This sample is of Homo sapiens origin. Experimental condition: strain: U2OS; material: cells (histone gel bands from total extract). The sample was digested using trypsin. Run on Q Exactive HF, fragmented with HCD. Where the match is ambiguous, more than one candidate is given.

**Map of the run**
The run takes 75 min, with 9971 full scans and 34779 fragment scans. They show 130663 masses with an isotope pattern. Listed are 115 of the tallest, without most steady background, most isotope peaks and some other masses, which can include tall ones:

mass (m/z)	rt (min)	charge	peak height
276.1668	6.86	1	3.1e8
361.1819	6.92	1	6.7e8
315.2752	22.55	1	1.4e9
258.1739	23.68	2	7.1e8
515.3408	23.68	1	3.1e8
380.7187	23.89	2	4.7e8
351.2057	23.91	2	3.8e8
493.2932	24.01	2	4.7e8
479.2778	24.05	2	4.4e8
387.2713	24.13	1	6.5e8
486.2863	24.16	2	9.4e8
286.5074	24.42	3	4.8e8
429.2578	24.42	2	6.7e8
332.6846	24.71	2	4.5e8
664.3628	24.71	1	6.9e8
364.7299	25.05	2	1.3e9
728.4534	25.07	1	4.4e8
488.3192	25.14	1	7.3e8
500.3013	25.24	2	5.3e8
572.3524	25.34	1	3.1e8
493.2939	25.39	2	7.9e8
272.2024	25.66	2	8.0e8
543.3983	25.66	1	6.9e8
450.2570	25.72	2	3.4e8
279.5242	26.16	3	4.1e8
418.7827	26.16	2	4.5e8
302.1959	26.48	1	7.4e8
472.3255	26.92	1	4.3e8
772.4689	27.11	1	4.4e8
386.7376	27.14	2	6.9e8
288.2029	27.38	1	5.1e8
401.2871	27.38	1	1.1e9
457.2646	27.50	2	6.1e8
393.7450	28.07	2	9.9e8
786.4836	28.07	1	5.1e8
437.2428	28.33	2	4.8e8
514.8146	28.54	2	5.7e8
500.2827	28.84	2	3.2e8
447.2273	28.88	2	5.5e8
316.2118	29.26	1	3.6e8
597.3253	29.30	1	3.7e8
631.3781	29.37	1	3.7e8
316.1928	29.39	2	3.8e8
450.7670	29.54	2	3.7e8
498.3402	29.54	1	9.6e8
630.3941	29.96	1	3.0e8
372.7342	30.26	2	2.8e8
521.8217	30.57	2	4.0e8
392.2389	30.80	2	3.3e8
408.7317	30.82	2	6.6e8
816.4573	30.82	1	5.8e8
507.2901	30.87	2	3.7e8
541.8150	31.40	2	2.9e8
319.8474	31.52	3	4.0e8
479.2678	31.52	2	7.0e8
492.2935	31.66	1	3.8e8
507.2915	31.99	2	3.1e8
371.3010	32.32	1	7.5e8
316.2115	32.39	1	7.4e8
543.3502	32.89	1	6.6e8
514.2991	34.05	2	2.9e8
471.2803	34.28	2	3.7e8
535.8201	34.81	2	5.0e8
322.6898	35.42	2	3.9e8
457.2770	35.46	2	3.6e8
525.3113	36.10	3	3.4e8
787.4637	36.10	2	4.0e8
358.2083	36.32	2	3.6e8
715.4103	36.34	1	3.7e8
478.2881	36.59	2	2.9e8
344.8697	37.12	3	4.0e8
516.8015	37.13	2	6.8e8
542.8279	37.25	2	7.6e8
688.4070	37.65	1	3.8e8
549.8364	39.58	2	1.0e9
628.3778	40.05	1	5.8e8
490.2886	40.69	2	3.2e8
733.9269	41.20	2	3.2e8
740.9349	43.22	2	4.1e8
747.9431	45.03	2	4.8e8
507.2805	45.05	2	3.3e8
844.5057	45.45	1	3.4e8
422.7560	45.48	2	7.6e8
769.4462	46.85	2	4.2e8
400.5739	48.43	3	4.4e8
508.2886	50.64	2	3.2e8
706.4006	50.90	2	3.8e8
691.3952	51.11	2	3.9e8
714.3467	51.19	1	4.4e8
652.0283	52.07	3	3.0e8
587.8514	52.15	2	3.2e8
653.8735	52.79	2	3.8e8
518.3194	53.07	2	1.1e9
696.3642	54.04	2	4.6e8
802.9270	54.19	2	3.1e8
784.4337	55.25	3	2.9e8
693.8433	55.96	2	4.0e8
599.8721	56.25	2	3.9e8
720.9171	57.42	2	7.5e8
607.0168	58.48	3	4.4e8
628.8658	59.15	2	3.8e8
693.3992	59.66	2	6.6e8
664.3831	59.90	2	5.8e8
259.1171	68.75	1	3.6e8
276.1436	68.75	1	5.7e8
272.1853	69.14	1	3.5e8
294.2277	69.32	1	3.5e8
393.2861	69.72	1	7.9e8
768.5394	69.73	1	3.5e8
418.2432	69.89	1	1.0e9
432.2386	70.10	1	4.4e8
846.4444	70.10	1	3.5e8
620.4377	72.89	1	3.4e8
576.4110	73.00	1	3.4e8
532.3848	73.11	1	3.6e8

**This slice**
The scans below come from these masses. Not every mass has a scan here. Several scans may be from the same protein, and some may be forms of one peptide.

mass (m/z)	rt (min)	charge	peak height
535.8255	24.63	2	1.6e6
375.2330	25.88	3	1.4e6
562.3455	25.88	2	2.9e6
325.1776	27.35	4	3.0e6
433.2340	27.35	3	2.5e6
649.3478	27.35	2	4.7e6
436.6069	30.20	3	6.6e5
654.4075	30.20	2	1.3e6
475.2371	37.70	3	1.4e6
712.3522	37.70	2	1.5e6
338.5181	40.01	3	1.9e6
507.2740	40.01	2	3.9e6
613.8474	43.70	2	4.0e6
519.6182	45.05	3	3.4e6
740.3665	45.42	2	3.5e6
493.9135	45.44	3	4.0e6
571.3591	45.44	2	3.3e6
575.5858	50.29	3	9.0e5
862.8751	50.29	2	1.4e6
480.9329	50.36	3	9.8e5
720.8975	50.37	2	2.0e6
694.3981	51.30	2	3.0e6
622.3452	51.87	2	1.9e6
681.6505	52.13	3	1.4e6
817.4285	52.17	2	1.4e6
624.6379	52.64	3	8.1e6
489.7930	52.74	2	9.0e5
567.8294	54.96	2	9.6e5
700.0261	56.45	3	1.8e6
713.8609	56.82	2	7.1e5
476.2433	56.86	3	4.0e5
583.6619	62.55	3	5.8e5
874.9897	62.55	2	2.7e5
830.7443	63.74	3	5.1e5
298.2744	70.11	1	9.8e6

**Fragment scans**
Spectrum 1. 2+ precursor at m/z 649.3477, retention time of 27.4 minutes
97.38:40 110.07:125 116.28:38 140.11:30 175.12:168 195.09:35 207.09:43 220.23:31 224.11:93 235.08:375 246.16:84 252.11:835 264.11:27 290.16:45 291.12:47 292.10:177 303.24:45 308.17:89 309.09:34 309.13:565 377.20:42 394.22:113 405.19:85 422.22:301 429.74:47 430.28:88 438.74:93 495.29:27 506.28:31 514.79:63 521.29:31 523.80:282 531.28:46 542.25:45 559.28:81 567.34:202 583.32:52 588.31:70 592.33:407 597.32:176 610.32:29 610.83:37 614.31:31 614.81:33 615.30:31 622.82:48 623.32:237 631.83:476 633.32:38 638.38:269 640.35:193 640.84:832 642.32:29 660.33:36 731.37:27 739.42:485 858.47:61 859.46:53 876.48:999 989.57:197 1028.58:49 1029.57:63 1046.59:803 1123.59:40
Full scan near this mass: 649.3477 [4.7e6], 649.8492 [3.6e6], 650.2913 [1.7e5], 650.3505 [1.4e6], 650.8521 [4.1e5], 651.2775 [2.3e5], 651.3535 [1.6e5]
Match: NHGIHTAHK(+56.03)AR
Assignment confidence: 0.90
Source protein: Isoform 2 of Low molecular weight phosphotyrosine protein phosphatase (ACP1, P24666-2)
Assignments: 110.07 [H immonium]; 175.12 [y1]; 195.09 [internal HG]; 224.11 [a2]; 235.08 [b2-NH3]; 246.16 [y2]; 252.11 [b2]; 291.12 [b3-H2O]; 292.10 [b3-NH3]; 308.17 [internal HGI]; 309.13 [b3]; 394.22 [a4]; 405.19 [b4-NH3]; 422.22 [b4]; 429.74 [y7-H2O 2+]; 430.28 [y3]; 438.74 [y7 2+]; 495.29 [y8 2+]; 514.79 [y9-H2O 2+]; 523.80 [y9 2+]; 531.28 [a5]; 542.25 [b5-NH3]; 559.28 [b5]; 567.34 [y4]; 583.32 [y10-H2O 2+]; 592.33 [y10 2+]; 638.38 [y5]; 640.35 [precursor-H2O 2+]; 640.84 [precursor-NH3 2+]; 642.32 [b6-H2O]; 660.33 [b6]; 739.42 [y6]; 858.47 [y7-H2O]; 859.46 [y7-NH3]; 876.48 [y7]; 989.57 [y8]; 1028.58 [y9-H2O]; 1029.57 [y9-H2O isotope]; 1046.59 [y9]; 1123.59 [b10]

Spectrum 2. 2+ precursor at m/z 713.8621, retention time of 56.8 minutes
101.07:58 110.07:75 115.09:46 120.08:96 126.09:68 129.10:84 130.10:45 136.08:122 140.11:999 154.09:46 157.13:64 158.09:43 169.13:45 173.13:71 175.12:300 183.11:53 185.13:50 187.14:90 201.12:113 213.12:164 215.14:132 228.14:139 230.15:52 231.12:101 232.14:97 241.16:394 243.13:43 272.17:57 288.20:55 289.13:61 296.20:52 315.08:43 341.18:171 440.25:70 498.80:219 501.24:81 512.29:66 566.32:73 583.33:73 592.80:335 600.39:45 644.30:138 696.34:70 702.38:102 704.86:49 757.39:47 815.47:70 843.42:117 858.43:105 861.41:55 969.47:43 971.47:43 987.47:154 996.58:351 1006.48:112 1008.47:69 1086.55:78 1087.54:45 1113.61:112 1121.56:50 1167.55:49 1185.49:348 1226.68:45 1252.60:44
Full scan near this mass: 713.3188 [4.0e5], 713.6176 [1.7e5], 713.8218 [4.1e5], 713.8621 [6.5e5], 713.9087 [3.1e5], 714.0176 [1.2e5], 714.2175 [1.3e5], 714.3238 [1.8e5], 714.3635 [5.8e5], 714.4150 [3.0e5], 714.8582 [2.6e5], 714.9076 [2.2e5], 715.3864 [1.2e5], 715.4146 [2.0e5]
Match: LEGREFEFLMR
Assignment confidence: 0.99
Source protein: Forkhead box protein K1 (FOXK1, P85037)
Assignments: 120.08 [F immonium]; 158.09 [y1-NH3]; 175.12 [y1]; 215.14 [a2]; 243.13 [b2]; 289.13 [y2-NH3]; 566.32 [y4]; 592.80 [y9 2+]; 704.86 [precursor-H2O 2+]; 861.41 [b7]; 971.47 [y7]; 1008.47 [b8]; 1121.56 [b9]; 1252.60 [b10]

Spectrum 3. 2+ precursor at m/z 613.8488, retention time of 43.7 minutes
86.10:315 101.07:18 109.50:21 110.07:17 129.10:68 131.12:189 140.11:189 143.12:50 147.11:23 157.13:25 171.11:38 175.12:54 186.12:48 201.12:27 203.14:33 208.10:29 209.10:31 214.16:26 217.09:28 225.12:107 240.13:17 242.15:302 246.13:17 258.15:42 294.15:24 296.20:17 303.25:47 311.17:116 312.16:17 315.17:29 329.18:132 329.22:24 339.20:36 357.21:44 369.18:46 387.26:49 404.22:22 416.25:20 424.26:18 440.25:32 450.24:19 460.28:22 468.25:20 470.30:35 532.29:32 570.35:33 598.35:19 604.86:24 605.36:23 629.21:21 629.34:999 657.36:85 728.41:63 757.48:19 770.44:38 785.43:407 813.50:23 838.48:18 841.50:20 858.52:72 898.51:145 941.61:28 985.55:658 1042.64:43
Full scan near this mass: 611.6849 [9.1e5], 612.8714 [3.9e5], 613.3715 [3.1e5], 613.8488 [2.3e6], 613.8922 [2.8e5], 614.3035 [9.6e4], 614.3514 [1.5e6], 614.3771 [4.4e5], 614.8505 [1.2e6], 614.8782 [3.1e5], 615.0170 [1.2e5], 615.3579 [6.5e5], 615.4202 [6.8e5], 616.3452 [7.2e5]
Match: LQSLGVPGAAASR
Assignment confidence: 0.99
Source protein: Magnesium-dependent phosphatase 1 (MDP1, Q86V88)
Assignments: 86.10 [L/I immonium]; 101.07 [Q immonium]; 143.12 [internal LG-CO]; 171.11 [internal LG]; 175.12 [y1]; 201.12 [internal SL]; 214.16 [a2]; 225.12 [b2-NH3]; 240.13 [internal SLG-H2O]; 242.15 [b2]; 258.15 [internal SLG]; 311.17 [b3-H2O]; 312.16 [b3-NH3]; 315.17 [y7 2+]; 329.18 [b3]; 357.21 [internal SLGV]; 404.22 [y4]; 424.26 [b4-H2O]; 532.29 [y6]; 598.35 [b6]; 629.34 [y7]; 728.41 [y8]; 785.43 [y9]; 898.51 [y10]; 985.55 [y11]

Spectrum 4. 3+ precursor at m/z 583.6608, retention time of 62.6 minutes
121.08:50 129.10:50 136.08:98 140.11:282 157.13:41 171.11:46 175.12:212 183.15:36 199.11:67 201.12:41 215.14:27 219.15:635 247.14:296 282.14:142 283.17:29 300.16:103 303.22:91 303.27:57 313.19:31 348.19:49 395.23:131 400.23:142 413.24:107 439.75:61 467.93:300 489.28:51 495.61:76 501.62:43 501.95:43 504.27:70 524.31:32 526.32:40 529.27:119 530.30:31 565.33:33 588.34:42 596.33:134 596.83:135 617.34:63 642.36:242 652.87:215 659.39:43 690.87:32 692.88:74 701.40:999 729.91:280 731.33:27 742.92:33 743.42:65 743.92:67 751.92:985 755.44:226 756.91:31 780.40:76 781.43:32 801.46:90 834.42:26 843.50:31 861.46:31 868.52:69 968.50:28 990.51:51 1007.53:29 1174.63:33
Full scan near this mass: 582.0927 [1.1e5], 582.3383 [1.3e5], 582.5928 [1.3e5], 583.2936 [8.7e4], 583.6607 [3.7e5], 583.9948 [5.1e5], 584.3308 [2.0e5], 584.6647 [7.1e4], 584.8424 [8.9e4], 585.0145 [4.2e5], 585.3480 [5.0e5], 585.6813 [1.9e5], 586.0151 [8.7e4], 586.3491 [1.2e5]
Match: FVTPLK(+56.03)EALEAYRR
Assignment confidence: 0.90
Source protein: DNA polymerase epsilon subunit 3 (POLE3, Q9NRF9)
Assignments: 136.08 [Y immonium]; 171.11 [internal TP-CO]; 175.12 [y1]; 199.11 [internal TP]; 201.12 [internal VT]; 219.15 [a2]; 247.14 [b2]; 283.17 [y4 2+]; 348.19 [b3]; 395.23 [y6-H2O 2+]; 439.75 [y7 2+]; 467.93 [y11 3+]; 501.62 [y12 3+]; 501.95 [y12 3+ isotope]; 504.27 [y8 2+]; 565.33 [y4]; 596.33 [y9 2+]; 596.83 [y9 2+ isotope]; 652.87 [y10 2+]; 692.88 [y11-NH3 2+]; 701.40 [y11 2+]; 742.92 [y12-H2O 2+]; 751.92 [y12 2+]; 801.46 [y13 2+]; 861.46 [y7-NH3]; 990.51 [y8-NH3]; 1007.53 [y8]; 1174.63 [y9-NH3]

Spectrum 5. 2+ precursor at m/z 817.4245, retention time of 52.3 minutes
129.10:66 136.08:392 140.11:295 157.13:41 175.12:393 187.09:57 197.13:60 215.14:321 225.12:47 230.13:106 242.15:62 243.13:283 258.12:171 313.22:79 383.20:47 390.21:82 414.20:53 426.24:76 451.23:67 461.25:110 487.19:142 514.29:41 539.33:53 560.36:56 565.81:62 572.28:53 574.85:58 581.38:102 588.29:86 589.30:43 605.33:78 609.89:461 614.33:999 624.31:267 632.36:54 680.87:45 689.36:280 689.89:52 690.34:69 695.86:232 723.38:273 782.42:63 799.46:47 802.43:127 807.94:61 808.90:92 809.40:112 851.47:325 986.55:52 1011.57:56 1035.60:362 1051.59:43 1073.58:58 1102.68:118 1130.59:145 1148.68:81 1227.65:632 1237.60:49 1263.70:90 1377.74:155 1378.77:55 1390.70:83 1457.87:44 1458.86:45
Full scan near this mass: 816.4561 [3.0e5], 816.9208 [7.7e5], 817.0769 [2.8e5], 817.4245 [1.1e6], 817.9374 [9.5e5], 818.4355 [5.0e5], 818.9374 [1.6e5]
Match: EIYPGSK(+56.03)ITHFER selected as M+1
Assignment confidence: 0.90
Source protein: Magnesium-dependent phosphatase 1 (MDP1, Q86V88)
Assignments: 136.08 [Y immonium]; 175.12 [y1]; 215.14 [a2]; 225.12 [b2-H2O]; 243.13 [b2]; 426.24 [internal PGSK(+56.03)]; 451.23 [y3]; 565.81 [y9 2+]; 588.29 [y4]; 605.33 [y10-H2O 2+]; 614.33 [y10 2+]; 695.86 [y11 2+]; 802.43 [y6]; 986.55 [y7]; 1073.58 [y8]; 1130.59 [y9]; 1227.65 [y10]; 1390.70 [y11]

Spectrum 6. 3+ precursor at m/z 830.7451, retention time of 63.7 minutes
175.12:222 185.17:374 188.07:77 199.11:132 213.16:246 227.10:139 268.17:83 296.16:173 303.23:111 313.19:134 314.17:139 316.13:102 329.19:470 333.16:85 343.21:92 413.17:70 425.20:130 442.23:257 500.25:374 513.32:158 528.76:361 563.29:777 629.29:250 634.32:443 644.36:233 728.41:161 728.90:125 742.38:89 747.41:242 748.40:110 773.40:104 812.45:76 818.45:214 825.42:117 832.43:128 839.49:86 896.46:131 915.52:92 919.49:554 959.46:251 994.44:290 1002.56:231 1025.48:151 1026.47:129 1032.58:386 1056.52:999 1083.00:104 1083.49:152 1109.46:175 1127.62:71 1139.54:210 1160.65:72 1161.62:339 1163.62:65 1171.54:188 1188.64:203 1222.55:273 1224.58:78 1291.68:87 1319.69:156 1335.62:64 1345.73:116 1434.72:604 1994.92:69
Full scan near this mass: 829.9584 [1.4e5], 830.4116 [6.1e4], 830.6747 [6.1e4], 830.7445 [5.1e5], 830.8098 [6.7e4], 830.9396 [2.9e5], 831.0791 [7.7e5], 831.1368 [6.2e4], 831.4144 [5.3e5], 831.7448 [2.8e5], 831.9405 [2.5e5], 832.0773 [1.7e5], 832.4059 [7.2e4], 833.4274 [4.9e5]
Match: VLIDIREYWMDPEGEMK(+56.03)PGR
Assignment confidence: 0.90
Source protein: Activated RNA polymerase II transcriptional coactivator p15 (SUB1, P53999)
Assignments: 175.12 [y1]; 185.17 [a2]; 199.11 [internal PE-CO]; 213.16 [b2]; 227.10 [internal PE]; 314.17 [y5-NH3 2+]; 329.19 [y3]; 413.17 [internal PEGE]; 513.32 [y4]; 528.76 [y9 2+]; 644.36 [y5]; 773.40 [y6]; 959.46 [y8]; 1002.56 [b8]; 1025.48 [y16 2+]; 1056.52 [y9]; 1083.00 [y17 2+]; 1139.54 [y18 2+]; 1160.65 [a9]; 1171.54 [y10]; 1188.64 [b9]; 1319.69 [b10]; 1434.72 [b11]

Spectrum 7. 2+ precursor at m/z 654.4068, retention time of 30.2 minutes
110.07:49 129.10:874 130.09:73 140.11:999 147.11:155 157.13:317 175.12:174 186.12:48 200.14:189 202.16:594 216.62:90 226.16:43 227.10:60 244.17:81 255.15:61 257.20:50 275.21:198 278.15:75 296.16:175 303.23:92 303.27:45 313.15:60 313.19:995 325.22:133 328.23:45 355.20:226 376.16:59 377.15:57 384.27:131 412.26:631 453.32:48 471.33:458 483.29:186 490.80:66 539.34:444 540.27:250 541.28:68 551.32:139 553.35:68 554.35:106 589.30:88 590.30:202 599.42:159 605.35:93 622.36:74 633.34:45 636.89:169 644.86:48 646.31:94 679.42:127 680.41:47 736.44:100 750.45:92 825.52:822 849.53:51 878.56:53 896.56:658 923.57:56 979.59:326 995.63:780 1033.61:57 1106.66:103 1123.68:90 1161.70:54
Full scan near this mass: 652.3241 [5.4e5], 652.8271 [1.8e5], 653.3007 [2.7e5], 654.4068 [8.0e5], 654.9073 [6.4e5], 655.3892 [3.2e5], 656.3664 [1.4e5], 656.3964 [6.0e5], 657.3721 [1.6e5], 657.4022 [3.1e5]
Match: K(+56.03)QVAPEKPVKK
Assignment confidence: 0.90
Source protein: Activated RNA polymerase II transcriptional coactivator p15 (SUB1, P53999)
Assignments: 129.10 [y1-H2O]; 130.09 [y1-NH3]; 147.11 [y1]; 157.13 [a1]; 226.16 [internal KP]; 227.10 [internal PE]; 257.20 [y2-H2O]; 275.21 [y2]; 296.16 [b2-NH3]; 313.19 [b2]; 325.22 [internal KPV]; 355.20 [b6 2+]; 384.27 [a3]; 412.26 [b3]; 453.32 [y4-H2O]; 471.33 [y4]; 483.29 [b4]; 551.32 [internal PEKPV]; 553.35 [y10-H2O 2+]; 599.42 [y5]; 679.42 [internal PEKPVK]; 825.52 [y7]; 896.56 [y8]; 995.63 [y9]; 1033.61 [b9]; 1106.66 [y10-NH3]; 1123.68 [y10]; 1161.70 [b10]

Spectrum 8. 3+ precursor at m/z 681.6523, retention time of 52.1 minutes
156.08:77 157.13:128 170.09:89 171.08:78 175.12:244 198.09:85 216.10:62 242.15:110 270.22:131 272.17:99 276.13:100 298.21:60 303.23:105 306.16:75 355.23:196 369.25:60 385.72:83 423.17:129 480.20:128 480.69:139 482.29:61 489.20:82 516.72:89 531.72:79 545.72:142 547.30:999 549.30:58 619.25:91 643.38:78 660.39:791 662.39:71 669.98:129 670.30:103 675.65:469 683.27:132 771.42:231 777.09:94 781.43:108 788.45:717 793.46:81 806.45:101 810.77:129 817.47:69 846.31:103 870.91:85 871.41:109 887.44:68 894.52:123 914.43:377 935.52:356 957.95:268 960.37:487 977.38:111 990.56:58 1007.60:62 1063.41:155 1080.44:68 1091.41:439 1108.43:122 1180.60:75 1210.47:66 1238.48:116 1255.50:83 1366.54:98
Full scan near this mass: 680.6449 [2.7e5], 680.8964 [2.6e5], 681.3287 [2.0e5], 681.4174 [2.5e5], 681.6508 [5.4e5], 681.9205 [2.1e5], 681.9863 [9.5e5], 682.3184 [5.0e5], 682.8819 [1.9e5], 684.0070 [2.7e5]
Match: QSSSSRDDNMFQIGK(+56.03)MR
Assignment confidence: 0.90
Source protein: Activated RNA polymerase II transcriptional coactivator p15 (SUB1, P53999)
Assignments: 175.12 [y1]; 198.09 [b2-H2O]; 216.10 [b2]; 242.15 [internal QI]; 276.13 [internal FQ]; 306.16 [y2]; 355.23 [internal IGK(+56.03)]; 423.17 [b8-H2O 2+]; 480.20 [b9-H2O 2+]; 480.69 [b9-H2O 2+ isotope]; 489.20 [b9 2+]; 545.72 [b10-H2O 2+]; 547.30 [y4]; 619.25 [b11-H2O 2+]; 660.39 [y5]; 675.65 [precursor-H2O 3+]; 771.42 [y6-NH3]; 788.45 [y6]; 870.91 [y14 2+]; 914.43 [y15 2+]; 935.52 [y7]; 957.95 [y16 2+]; 960.37 [b9-NH3]; 1080.44 [a10]; 1091.41 [b10-NH3]; 1108.43 [b10]; 1180.60 [y9]; 1238.48 [b11-NH3]; 1255.50 [b11]; 1366.54 [b12-NH3]

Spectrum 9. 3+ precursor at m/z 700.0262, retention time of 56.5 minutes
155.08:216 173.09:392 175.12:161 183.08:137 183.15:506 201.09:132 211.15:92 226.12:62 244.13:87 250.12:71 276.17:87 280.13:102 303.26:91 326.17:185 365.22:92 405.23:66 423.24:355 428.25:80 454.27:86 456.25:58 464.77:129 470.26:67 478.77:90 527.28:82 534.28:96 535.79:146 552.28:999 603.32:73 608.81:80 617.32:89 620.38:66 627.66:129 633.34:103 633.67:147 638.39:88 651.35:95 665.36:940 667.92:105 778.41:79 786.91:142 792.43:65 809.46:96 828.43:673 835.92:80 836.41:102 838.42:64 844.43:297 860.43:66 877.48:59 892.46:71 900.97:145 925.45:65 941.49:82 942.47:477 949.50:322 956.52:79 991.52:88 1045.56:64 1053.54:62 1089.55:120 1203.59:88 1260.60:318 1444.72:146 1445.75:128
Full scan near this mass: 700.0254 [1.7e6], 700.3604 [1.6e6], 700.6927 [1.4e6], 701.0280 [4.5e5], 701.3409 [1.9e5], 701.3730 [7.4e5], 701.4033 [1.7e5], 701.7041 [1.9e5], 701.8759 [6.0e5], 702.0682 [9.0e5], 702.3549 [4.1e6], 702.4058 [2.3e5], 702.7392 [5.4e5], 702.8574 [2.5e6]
Match: EAPIDKK(+56.03)GNFNYIEFTR
Assignment confidence: 0.70
Other candidates: EAPIDK(+56.03)KGNFNYIEFTR (confidence 0.20)
Source protein: Myosin regulatory light chain 12B (MYL12B, O14950) (or a close relative)
Assignments, taking the likeliest candidate: 173.09 [a2]; 175.12 [y1]; 183.08 [b2-H2O]; 183.15 [internal PI-CO]; 201.09 [b2]; 211.15 [internal PI]; 244.13 [internal DK]; 276.17 [y2]; 280.13 [b3-H2O]; 326.17 [internal PID]; 405.23 [y3-H2O]; 423.24 [y3]; 428.25 [internal DKK(+56.03)]; 454.27 [internal PIDK]; 552.28 [y4]; 633.34 [y15 3+]; 633.67 [y15 3+ isotope]; 638.39 [internal PIDKK(+56.03)]; 665.36 [y5]; 778.41 [y12-NH3 2+]; 786.91 [y12 2+]; 828.43 [y6]; 835.92 [y13-NH3 2+]; 836.41 [y13-NH3 2+ isotope]; 838.42 [b14 2+]; 844.43 [y13 2+]; 877.48 [b8-H2O]; 892.46 [y14-NH3 2+]; 900.97 [y14 2+]; 925.45 [y7-NH3]; 942.47 [y7]; 949.50 [y15 2+]; 991.52 [b9-H2O]; 1089.55 [y8]; 1203.59 [y9]; 1260.60 [y10]; 1444.72 [y11]

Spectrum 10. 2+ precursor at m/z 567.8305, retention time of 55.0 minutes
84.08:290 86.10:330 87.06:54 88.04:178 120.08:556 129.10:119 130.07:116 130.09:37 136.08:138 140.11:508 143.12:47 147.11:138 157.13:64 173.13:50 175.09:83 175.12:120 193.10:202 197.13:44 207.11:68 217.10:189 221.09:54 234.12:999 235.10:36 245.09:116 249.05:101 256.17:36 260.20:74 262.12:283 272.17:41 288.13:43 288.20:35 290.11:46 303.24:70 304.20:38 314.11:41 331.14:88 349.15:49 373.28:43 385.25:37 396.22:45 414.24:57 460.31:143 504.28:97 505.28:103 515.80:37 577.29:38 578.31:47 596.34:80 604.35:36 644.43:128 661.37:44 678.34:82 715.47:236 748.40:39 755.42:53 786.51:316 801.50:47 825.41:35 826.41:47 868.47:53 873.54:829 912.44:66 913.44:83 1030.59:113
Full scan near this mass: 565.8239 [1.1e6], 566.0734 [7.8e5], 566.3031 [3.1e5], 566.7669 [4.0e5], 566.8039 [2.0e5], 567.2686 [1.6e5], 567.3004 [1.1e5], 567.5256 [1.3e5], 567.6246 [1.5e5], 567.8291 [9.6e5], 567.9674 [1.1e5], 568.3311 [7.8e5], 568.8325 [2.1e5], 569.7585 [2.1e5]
Match: NFSAAK(+56.03)SLLK
Assignment confidence: 0.90
Source protein: Calcium/calmodulin-dependent protein kinase type II subunit delta (CAMK2D, Q13557)
Assignments: 84.08 [K-NH3 immonium]; 86.10 [L/I immonium]; 87.06 [a1]; 120.08 [F immonium]; 129.10 [y1-H2O]; 130.09 [y1-NH3]; 147.11 [y1]; 234.12 [a2]; 245.09 [b2-NH3]; 256.17 [internal AK(+56.03)]; 260.20 [y2]; 262.12 [b2]; 331.14 [b3-H2O]; 349.15 [b3]; 373.28 [y3]; 385.25 [y7-NH3 2+]; 414.24 [internal SAAK(+56.03)]; 460.31 [y4]; 644.43 [y5]; 715.47 [y6]; 786.51 [y7]; 873.54 [y8]

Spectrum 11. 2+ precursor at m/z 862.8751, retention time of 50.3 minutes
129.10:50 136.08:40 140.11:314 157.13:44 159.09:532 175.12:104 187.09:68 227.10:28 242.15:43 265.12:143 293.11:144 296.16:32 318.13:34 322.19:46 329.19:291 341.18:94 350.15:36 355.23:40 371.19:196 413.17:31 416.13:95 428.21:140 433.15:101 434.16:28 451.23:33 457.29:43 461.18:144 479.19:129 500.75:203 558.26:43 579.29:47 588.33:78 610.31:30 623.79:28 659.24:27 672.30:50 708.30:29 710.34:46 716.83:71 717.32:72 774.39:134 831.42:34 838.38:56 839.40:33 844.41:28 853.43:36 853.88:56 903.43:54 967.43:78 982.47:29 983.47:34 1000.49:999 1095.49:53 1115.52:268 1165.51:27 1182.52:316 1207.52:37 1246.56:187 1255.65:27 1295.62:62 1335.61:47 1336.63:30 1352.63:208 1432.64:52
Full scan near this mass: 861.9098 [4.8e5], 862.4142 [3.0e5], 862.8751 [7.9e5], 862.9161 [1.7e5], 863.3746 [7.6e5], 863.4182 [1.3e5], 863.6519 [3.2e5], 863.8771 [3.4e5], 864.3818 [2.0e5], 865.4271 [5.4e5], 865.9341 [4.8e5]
Match: EYWMDPEGEMKPGR
Assignment confidence: 0.99
Source protein: Activated RNA polymerase II transcriptional coactivator p15 (SUB1, P53999)
Assignments: 136.08 [Y immonium]; 159.09 [W immonium]; 175.12 [y1]; 227.10 [internal PE]; 265.12 [a2]; 293.11 [b2]; 318.13 [internal WM]; 329.19 [y3]; 350.15 [internal YW]; 413.17 [internal PEGE]; 457.29 [y4]; 461.18 [b3-H2O]; 479.19 [b3]; 500.75 [y9 2+]; 558.26 [y10 2+]; 588.33 [y5]; 623.79 [y11 2+]; 672.30 [internal PEGEMK]; 708.30 [y12-NH3 2+]; 716.83 [y12 2+]; 774.39 [y7]; 853.88 [precursor-H2O 2+]; 903.43 [y8]; 982.47 [y9-H2O]; 983.47 [y9-NH3]; 1000.49 [y9]; 1115.52 [y10]; 1246.56 [y11]; 1432.64 [y12]

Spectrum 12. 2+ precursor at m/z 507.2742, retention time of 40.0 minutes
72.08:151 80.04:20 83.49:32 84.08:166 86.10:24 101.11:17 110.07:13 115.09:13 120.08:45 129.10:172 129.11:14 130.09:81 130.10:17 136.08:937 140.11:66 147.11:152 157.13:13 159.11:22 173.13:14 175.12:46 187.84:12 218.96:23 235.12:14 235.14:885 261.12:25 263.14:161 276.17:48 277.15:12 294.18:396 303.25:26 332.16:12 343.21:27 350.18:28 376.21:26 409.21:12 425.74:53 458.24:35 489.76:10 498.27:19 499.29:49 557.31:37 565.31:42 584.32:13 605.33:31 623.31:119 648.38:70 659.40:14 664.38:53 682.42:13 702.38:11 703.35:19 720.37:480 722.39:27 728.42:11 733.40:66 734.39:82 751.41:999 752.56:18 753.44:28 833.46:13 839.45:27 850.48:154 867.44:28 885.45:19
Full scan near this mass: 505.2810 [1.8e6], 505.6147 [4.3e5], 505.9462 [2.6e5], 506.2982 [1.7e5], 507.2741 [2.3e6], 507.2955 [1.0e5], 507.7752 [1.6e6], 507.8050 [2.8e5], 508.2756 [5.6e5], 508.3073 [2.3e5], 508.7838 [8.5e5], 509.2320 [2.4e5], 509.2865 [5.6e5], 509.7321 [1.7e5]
Match: YVSVRDFK
Assignment confidence: 0.99
Source protein: Activated RNA polymerase II transcriptional coactivator p15 (SUB1, P53999)
Assignments: 72.08 [V immonium]; 84.08 [K-NH3 immonium]; 101.11 [K immonium]; 120.08 [F immonium]; 129.10 [y1-H2O]; 129.11 [R immonium]; 130.09 [y1-NH3]; 136.08 [Y immonium]; 147.11 [y1]; 235.14 [a2]; 263.14 [b2]; 276.17 [y2-H2O]; 277.15 [y2-NH3]; 294.18 [y2]; 332.16 [b3-H2O]; 350.18 [b3]; 376.21 [y6 2+]; 409.21 [y3]; 425.74 [y7 2+]; 458.24 [internal SVRD]; 498.27 [precursor-H2O 2+]; 565.31 [y4]; 664.38 [y5]; 720.37 [b6]; 733.40 [y6-H2O]; 734.39 [y6-NH3]; 751.41 [y6]; 833.46 [y7-NH3]; 850.48 [y7]; 867.44 [b7]

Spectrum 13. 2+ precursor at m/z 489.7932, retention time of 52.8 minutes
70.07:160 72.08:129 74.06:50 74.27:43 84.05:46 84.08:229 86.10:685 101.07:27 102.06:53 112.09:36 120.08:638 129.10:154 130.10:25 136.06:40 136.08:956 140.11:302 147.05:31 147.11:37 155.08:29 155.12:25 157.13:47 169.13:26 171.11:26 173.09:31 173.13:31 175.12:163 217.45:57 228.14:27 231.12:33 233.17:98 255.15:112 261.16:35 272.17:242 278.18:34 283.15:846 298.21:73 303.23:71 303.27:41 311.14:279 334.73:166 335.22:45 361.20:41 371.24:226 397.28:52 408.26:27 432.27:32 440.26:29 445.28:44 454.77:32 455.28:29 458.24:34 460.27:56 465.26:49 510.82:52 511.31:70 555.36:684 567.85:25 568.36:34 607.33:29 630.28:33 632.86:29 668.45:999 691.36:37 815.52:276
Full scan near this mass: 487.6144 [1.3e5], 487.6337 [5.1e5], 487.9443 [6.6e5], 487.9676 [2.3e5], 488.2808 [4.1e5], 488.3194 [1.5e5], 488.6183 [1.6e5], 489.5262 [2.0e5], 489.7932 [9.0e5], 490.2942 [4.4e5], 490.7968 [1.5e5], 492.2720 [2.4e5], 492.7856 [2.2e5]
Match: YFIK(+56.03)VPR
Assignment confidence: 0.90
Source protein: Forkhead box protein K1 (FOXK1, P85037) (or a close relative)
Assignments: 70.07 [P immonium]; 72.08 [V immonium]; 86.10 [L/I immonium]; 112.09 [R-NH3 immonium]; 120.08 [F immonium]; 136.08 [Y immonium]; 175.12 [y1]; 233.17 [internal FI-CO]; 255.15 [y2-NH3]; 261.16 [internal FI]; 272.17 [y2]; 278.18 [y4 2+]; 283.15 [a2]; 298.21 [internal IK(+56.03)]; 311.14 [b2]; 334.73 [y5 2+]; 371.24 [y3]; 397.28 [internal IK(+56.03)V]; 408.26 [y6 2+]; 445.28 [internal FIK(+56.03)]; 555.36 [y4]; 668.45 [y5]; 815.52 [y6]

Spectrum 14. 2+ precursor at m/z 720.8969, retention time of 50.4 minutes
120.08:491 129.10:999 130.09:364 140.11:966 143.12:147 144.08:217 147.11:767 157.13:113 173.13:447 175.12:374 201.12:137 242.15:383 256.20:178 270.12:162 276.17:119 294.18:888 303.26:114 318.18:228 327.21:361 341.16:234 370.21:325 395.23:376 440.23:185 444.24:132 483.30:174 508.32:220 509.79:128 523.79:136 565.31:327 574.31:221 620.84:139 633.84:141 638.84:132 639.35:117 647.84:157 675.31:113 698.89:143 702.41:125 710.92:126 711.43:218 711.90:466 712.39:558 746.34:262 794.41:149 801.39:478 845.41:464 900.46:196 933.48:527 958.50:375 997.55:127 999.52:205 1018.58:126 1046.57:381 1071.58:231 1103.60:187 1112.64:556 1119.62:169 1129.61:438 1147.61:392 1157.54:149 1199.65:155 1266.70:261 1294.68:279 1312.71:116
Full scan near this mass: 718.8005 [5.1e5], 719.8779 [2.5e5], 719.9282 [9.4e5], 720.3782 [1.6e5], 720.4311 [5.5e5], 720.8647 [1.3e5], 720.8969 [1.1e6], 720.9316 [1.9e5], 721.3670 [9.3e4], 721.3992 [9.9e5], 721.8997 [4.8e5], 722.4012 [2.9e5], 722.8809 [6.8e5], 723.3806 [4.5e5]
Match: SLKDRGFELTFK
Assignment confidence: 0.99
Source protein: Dolichyl-diphosphooligosaccharide--protein glycosyltransferase 48 kDa subunit (DDOST, P39656)
Assignments: 120.08 [F immonium]; 129.10 [y1-H2O]; 130.09 [y1-NH3]; 147.11 [y1]; 173.13 [a2]; 201.12 [b2]; 276.17 [y2-H2O]; 294.18 [y2]; 395.23 [y3]; 444.24 [b4]; 508.32 [y4]; 523.79 [b9 2+]; 565.31 [b10-H2O 2+]; 574.31 [b10 2+]; 620.84 [y10 2+]; 638.84 [b11-H2O 2+]; 647.84 [b11 2+]; 711.90 [precursor-H2O 2+]; 712.39 [precursor-H2O 2+ isotope]; 933.48 [b8]; 997.55 [y8]; 1046.57 [b9]; 1119.62 [a10]; 1129.61 [b10-H2O]; 1147.61 [b10]; 1294.68 [b11]

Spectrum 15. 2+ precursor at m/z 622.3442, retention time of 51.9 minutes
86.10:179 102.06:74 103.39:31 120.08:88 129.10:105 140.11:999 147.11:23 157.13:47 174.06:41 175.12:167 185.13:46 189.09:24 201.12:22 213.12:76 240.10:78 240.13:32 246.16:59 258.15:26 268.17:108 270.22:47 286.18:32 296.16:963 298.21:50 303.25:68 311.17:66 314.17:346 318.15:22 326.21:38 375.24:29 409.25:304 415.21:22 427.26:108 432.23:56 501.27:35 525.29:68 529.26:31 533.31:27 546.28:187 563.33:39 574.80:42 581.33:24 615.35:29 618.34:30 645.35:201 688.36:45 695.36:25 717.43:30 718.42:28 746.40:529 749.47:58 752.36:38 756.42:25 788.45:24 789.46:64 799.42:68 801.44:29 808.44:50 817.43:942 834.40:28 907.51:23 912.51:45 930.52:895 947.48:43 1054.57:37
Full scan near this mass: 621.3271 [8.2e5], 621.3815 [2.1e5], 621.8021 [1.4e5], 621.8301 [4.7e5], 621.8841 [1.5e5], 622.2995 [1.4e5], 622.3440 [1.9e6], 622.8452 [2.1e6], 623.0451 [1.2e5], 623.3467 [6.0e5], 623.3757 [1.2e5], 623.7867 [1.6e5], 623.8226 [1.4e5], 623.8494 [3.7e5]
Match: EK(+56.03)LATVNWAR
Assignment confidence: 0.90
Source protein: Zinc finger protein-like 1 (ZFPL1, O95159)
Assignments: 86.10 [L/I immonium]; 102.06 [a1]; 157.13 [internal LA-CO]; 175.12 [y1]; 185.13 [internal LA]; 201.12 [internal TV]; 246.16 [y2]; 270.22 [internal K(+56.03)L-CO]; 286.18 [a2]; 296.16 [b2-H2O]; 298.21 [internal K(+56.03)L]; 314.17 [b2]; 409.25 [b3-H2O]; 415.21 [y3-NH3]; 427.26 [b3]; 432.23 [y3]; 529.26 [y4-NH3]; 546.28 [y4]; 581.33 [b5-H2O]; 645.35 [y5]; 746.40 [y6]; 799.42 [y7-H2O]; 817.43 [y7]; 912.51 [y8-H2O]; 930.52 [y8]

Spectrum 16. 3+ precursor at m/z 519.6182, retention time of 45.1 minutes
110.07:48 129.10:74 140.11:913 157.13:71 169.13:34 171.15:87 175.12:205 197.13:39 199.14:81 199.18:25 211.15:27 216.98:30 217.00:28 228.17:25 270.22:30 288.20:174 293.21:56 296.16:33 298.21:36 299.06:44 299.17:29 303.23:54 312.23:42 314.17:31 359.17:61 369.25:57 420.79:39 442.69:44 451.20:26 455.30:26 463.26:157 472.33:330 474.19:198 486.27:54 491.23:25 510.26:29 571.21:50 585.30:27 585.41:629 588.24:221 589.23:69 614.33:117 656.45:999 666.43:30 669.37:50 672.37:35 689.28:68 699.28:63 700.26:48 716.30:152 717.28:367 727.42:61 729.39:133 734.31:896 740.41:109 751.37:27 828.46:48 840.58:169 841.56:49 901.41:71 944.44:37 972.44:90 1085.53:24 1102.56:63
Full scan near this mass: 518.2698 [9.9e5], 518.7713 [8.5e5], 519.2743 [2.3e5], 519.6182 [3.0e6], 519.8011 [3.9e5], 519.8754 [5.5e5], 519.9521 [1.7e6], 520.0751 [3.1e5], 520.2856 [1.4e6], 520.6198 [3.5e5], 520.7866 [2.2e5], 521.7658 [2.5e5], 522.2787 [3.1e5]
Match: EVGEDSGARALLALR
Assignment confidence: 0.30
Other candidates: another sequence or form (confidence 0.70)
Source protein: Forkhead box protein K1 (FOXK1, P85037), if the peptide is right
Assignments: 175.12 [y1]; 288.20 [y2]; 293.21 [y5 2+]; 298.21 [internal ALL]; 369.25 [internal ALLA]; 442.69 [b9-NH3 2+]; 451.20 [b9 2+]; 455.30 [y4-NH3]; 472.33 [y4]; 585.41 [y5]; 656.45 [y6]; 901.41 [b9]; 944.44 [a10]; 972.44 [b10]; 1085.53 [b11]

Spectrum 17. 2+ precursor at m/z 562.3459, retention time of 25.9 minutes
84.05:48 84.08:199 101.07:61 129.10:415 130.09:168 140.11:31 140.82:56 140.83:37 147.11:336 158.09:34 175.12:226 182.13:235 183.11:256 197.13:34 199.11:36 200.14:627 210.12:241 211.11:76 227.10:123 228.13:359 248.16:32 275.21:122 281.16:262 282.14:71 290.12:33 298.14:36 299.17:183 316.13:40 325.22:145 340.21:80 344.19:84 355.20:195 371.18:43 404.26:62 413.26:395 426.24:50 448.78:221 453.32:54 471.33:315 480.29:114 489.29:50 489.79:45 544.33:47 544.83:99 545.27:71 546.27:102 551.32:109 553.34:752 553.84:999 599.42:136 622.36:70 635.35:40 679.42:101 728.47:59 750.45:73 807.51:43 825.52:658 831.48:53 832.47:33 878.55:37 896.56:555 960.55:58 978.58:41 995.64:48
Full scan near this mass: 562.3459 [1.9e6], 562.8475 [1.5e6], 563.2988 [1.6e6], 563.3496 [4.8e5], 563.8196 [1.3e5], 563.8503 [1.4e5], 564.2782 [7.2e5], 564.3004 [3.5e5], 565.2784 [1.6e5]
Against scan 7, this peptide measures about 184.12 Da lighter. The peaks in common include that scan's y1, y2, y4, y5, y7 and y8. Shifted by that mass: that scan's b3 to 228.13 (b2 here), b4 to 299.17 (b3 here).
Match: QVAPEKPVKK
Assignment confidence: 0.99
Source protein: Activated RNA polymerase II transcriptional coactivator p15 (SUB1, P53999)
Assignments: 84.05 [E-H2O immonium]; 84.08 [K-NH3 immonium]; 101.07 [a1]; 129.10 [y1-H2O]; 130.09 [y1-NH3]; 147.11 [y1]; 197.13 [internal PV]; 199.11 [internal PE-CO]; 200.14 [a2]; 210.12 [b2-H2O]; 211.11 [b2-NH3]; 227.10 [internal PE]; 228.13 [b2]; 275.21 [y2]; 281.16 [b3-H2O]; 282.14 [b3-NH3]; 298.14 [internal APE]; 299.17 [b3]; 325.22 [internal KPV]; 355.20 [internal PEK]; 404.26 [y7-H2O 2+]; 413.26 [y7 2+]; 426.24 [internal APEK]; 448.78 [y8 2+]; 453.32 [y4-H2O]; 471.33 [y4]; 480.29 [b9-H2O 2+]; 489.29 [b9 2+]; 551.32 [internal PEKPV]; 553.34 [precursor-H2O 2+]; 553.84 [precursor-NH3 2+]; 599.42 [y5]; 635.35 [b6-H2O]; 679.42 [internal PEKPVK]; 728.47 [y6]; 807.51 [y7-H2O]; 825.52 [y7]; 831.48 [b8-H2O]; 832.47 [b8-NH3]; 878.55 [y8-H2O]; 896.56 [y8]; 960.55 [b9-NH3]

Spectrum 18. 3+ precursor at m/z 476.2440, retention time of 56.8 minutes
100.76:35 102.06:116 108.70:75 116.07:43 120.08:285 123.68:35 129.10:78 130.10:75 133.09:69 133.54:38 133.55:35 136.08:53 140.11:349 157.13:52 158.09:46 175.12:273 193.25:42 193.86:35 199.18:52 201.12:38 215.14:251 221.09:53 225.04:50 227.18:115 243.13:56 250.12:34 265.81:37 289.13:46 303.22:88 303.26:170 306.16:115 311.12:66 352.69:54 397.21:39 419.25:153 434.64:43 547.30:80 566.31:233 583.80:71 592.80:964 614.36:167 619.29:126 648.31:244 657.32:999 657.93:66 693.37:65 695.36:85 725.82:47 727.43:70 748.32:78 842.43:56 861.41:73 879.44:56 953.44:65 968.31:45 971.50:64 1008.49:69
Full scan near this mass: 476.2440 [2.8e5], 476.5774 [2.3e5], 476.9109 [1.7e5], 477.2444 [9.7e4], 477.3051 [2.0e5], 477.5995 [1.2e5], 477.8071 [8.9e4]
The same neutral mass as scan 2, at another charge and at about the same time. The peaks in common include that scan's b2, b7, y1, y4 and y9 2+.
Match: LEGREFEFLMR
Assignment confidence: 0.99
Source protein: Forkhead box protein K1 (FOXK1, P85037)
Assignments: 102.06 [E immonium]; 120.08 [F immonium]; 158.09 [y1-NH3]; 175.12 [y1]; 215.14 [a2]; 243.13 [b2]; 289.13 [y2-NH3]; 306.16 [y2]; 419.25 [y3]; 566.31 [y4]; 583.80 [y9-H2O 2+]; 592.80 [y9 2+]; 648.31 [y10-H2O 2+]; 657.32 [y10 2+]; 695.36 [y5]; 842.43 [y6]; 861.41 [b7]

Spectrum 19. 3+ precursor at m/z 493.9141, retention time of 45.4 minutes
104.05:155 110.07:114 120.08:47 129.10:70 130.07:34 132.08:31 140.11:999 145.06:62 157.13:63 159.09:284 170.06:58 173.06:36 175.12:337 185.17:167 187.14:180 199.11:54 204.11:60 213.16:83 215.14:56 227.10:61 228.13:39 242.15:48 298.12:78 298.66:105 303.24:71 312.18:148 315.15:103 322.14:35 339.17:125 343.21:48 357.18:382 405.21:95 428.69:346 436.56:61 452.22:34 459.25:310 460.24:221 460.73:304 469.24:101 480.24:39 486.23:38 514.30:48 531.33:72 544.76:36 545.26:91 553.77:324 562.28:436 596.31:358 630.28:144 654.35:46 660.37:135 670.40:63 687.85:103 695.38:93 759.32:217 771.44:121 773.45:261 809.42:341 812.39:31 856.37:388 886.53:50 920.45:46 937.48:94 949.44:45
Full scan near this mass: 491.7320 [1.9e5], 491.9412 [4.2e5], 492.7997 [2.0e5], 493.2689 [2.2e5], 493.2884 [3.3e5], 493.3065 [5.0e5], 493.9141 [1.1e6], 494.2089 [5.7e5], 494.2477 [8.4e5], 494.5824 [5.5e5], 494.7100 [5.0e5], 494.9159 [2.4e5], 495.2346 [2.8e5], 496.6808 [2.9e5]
Match: DGK(+56.03)WQNVHFHR
Assignment confidence: 0.90
Source protein: Calcium/calmodulin-dependent protein kinase type II subunit delta (CAMK2D, Q13557)
Assignments: 110.07 [H immonium]; 120.08 [F immonium]; 145.06 [a2]; 159.09 [W immonium]; 173.06 [b2]; 175.12 [y1]; 242.15 [internal GK(+56.03)]; 298.66 [y4 2+]; 312.18 [y2]; 315.15 [internal WQ]; 339.17 [b3-H2O]; 357.18 [b3]; 405.21 [y6 2+]; 436.56 [y9 3+]; 459.25 [y3]; 460.73 [y7-NH3 2+]; 469.24 [y7 2+]; 553.77 [y8-NH3 2+]; 562.28 [y8 2+]; 596.31 [y4]; 654.35 [y9 2+]; 695.38 [y5]; 809.42 [y6]; 920.45 [y7-NH3]; 937.48 [y7]

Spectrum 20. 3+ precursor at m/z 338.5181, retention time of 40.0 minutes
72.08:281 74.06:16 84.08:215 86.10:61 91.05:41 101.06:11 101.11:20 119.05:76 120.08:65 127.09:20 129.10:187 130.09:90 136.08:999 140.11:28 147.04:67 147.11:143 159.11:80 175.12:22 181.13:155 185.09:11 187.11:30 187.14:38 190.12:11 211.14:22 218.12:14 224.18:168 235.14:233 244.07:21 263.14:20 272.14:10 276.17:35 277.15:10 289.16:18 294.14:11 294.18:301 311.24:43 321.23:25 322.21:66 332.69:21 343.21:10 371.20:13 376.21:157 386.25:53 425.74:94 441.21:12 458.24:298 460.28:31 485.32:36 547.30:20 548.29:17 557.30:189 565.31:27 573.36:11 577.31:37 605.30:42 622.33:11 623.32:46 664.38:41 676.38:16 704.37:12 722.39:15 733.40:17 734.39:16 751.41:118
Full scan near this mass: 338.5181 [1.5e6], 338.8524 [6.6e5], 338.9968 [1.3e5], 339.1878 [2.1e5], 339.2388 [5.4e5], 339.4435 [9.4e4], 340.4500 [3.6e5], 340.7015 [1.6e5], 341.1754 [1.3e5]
Same neutral mass as scan 12, in a different charge state and at about the same time. Shared peaks include scan 12's b2, y1, y2, y4, y5, y6, y6 2+ and y7 2+.
Match: YVSVRDFK
Assignment confidence: 0.99
Source protein: Activated RNA polymerase II transcriptional coactivator p15 (SUB1, P53999)
Assignments: 72.08 [V immonium]; 74.06 [y1 2+]; 84.08 [K-NH3 immonium]; 101.11 [K immonium]; 120.08 [F immonium]; 129.10 [y1-H2O]; 130.09 [y1-NH3]; 136.08 [Y immonium]; 147.11 [y1]; 159.11 [internal VS-CO]; 187.11 [internal VS]; 235.14 [a2]; 263.14 [b2]; 272.14 [internal RD]; 276.17 [y2-H2O]; 277.15 [y2-NH3]; 294.18 [y2]; 332.69 [y5 2+]; 343.21 [internal SVR]; 371.20 [internal VRD]; 376.21 [y6 2+]; 425.74 [y7 2+]; 458.24 [internal SVRD]; 547.30 [y4-H2O]; 548.29 [y4-NH3]; 565.31 [y4]; 664.38 [y5]; 733.40 [y6-H2O]; 751.41 [y6]

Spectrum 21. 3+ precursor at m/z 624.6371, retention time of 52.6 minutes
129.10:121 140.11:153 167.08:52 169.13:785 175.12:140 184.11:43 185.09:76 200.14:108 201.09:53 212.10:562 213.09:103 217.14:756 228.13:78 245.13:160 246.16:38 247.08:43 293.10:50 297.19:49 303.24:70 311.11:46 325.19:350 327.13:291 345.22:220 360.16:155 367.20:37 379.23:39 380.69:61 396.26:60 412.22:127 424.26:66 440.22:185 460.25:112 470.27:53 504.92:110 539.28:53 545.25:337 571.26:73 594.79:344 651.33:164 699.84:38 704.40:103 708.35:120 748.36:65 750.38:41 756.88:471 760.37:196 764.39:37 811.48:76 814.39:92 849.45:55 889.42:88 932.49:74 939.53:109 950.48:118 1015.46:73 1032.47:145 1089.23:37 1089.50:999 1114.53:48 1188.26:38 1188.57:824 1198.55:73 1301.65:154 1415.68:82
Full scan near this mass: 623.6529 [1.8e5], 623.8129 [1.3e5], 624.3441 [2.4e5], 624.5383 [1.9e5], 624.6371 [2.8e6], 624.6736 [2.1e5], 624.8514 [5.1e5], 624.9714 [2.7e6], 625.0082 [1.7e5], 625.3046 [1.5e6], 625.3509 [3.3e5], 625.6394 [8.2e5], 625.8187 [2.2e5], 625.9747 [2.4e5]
Match: unidentified

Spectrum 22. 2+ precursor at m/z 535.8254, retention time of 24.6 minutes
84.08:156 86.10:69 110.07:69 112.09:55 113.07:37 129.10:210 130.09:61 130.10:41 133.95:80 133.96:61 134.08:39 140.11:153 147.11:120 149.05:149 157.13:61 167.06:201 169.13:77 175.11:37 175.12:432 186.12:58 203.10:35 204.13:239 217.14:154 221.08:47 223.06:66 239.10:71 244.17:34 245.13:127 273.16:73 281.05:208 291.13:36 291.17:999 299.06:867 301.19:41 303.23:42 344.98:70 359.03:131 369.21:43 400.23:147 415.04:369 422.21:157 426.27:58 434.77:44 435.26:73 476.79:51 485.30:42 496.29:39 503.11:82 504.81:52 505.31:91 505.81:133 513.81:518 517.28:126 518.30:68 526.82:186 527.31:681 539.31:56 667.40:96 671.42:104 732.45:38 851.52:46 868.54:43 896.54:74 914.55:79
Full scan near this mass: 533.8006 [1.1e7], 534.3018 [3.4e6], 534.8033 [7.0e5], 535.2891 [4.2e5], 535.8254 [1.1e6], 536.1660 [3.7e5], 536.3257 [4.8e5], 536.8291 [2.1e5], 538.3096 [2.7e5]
Match: TTK(+56.03)KRPQR
Assignment confidence: 0.90
Source protein: Myosin regulatory light chain 12B (MYL12B, O14950) (or a close relative)
Assignments: 84.08 [K-NH3 immonium]; 112.09 [R-NH3 immonium]; 175.11 [a2]; 175.12 [y1]; 203.10 [b2]; 369.21 [b3-H2O]; 400.23 [y3]; 426.27 [y6-NH3 2+]; 434.77 [y6 2+]; 476.79 [y7-NH3 2+]; 485.30 [y7 2+]; 526.82 [precursor-H2O 2+]; 527.31 [precursor-NH3 2+]; 539.31 [y4-NH3]; 667.40 [y5-NH3]; 671.42 [b5]; 851.52 [y6-NH3]; 868.54 [y6]; 896.54 [b7]

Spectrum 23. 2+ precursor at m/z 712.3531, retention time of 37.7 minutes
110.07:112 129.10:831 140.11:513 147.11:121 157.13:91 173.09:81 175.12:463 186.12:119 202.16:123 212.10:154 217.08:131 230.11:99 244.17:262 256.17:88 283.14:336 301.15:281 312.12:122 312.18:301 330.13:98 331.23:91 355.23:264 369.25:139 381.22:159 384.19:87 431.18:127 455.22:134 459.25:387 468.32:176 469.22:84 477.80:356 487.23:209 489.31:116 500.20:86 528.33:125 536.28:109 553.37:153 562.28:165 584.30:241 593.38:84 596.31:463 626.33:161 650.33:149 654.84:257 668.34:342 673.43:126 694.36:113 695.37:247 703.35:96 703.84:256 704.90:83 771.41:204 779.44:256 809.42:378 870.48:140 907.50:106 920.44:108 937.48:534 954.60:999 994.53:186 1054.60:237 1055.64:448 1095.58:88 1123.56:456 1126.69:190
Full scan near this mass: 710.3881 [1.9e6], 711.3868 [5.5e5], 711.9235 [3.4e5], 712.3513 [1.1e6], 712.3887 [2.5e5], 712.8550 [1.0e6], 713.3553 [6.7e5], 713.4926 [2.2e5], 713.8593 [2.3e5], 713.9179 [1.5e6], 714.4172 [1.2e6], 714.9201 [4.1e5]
Compared with scan 19, this peptide measures about 56.03 Da lighter. Recurring here: scan 19's y1, y2, y3, y4, y5, y6, y7 and y8 2+. Moved by the same mass, divided by the ion's charge: that scan's b3 to 301.15, y9 2+ to 626.33.
Match: DGKWQNVHFHR
Assignment confidence: 0.99
Source protein: Calcium/calmodulin-dependent protein kinase type II subunit delta (CAMK2D, Q13557)
Assignments: 110.07 [H immonium]; 175.12 [y1]; 283.14 [b3-H2O]; 301.15 [b3]; 312.18 [y2]; 459.25 [y3]; 469.22 [b4-H2O]; 487.23 [b4]; 562.28 [y8 2+]; 596.31 [y4]; 626.33 [y9 2+]; 654.84 [y10 2+]; 695.37 [y5]; 703.35 [precursor-H2O 2+]; 703.84 [precursor-NH3 2+]; 809.42 [y6]; 920.44 [y7-NH3]; 937.48 [y7]; 1123.56 [y8]

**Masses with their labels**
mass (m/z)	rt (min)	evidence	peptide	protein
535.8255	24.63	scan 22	TTK(+56.03)KRPQR	MYL12B (or a close relative)
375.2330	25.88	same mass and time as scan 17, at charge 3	QVAPEKPVKK	SUB1
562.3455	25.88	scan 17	QVAPEKPVKK	SUB1
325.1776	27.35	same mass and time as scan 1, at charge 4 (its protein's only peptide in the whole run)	NHGIHTAHK(+56.03)AR	ACP1 (rests on one peptide)
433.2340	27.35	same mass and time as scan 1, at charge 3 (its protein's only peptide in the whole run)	NHGIHTAHK(+56.03)AR	ACP1 (rests on one peptide)
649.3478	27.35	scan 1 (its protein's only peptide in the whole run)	NHGIHTAHK(+56.03)AR	ACP1 (rests on one peptide)
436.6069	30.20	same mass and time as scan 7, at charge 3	K(+56.03)QVAPEKPVKK	SUB1
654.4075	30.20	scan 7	K(+56.03)QVAPEKPVKK	SUB1
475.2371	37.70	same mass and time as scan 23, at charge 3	DGKWQNVHFHR	CAMK2D
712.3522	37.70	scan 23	DGKWQNVHFHR	CAMK2D
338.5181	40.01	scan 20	YVSVRDFK	SUB1
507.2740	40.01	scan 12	YVSVRDFK	SUB1
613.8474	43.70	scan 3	LQSLGVPGAAASR	MDP1
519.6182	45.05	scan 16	EVGEDSGARALLALR (only a guess)	FOXK1, if the peptide is right
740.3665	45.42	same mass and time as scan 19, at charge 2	DGK(+56.03)WQNVHFHR	CAMK2D
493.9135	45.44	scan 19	DGK(+56.03)WQNVHFHR	CAMK2D
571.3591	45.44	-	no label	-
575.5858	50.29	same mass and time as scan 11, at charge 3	EYWMDPEGEMKPGR	SUB1
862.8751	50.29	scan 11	EYWMDPEGEMKPGR	SUB1
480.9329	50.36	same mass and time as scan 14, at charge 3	SLKDRGFELTFK	DDOST
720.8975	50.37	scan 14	SLKDRGFELTFK	DDOST
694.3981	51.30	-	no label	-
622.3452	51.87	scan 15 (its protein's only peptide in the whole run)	EK(+56.03)LATVNWAR	ZFPL1 (rests on one peptide)
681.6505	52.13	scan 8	QSSSSRDDNMFQIGK(+56.03)MR	SUB1
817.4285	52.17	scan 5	EIYPGSK(+56.03)ITHFER selected as M+1	MDP1
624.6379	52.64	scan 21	no label	-
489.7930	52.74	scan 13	YFIK(+56.03)VPR	FOXK1 (or a close relative)
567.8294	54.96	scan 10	NFSAAK(+56.03)SLLK	CAMK2D
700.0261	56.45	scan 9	EAPIDKK(+56.03)GNFNYIEFTR (site uncertain)	MYL12B (or a close relative)
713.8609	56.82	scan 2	LEGREFEFLMR	FOXK1
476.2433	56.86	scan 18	LEGREFEFLMR	FOXK1
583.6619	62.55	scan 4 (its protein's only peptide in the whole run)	FVTPLK(+56.03)EALEAYRR	POLE3 (rests on one peptide)
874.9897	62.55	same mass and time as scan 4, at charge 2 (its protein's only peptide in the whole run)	FVTPLK(+56.03)EALEAYRR	POLE3 (rests on one peptide)
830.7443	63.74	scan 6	VLIDIREYWMDPEGEMK(+56.03)PGR	SUB1
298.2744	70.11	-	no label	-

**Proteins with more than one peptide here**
- Scans 2, 13 and 18: 2 peptides of Forkhead box protein K1 (FOXK1, P85037). These scans cover residues 109-119 and 362-368 of its 733 residues. 1 of the peptides could also come from a close relative. Scan 16 may belong here too.
- Scans 3 and 5: 2 peptides of Magnesium-dependent phosphatase 1 (MDP1, Q86V88). These scans cover residues 58-70 and 94-106 of its 176 residues.
- Scans 6, 7, 8, 11, 12, 17 and 20: 6 peptides of Activated RNA polymerase II transcriptional coactivator p15 (SUB1, P53999). These scans cover residues 29-39, 54-78 and 81-100 of its 127 residues.
- Scans 9 and 22: 2 peptides of Myosin regulatory light chain 12B (MYL12B, O14950). These scans cover residues 10-17 and 145-161 of its 172 residues. Each could also come from a close relative.
- Scans 10, 19 and 23: 2 peptides of Calcium/calmodulin-dependent protein kinase type II subunit delta (CAMK2D, Q13557). These scans cover residues 313-322 and 459-469 of its 499 residues.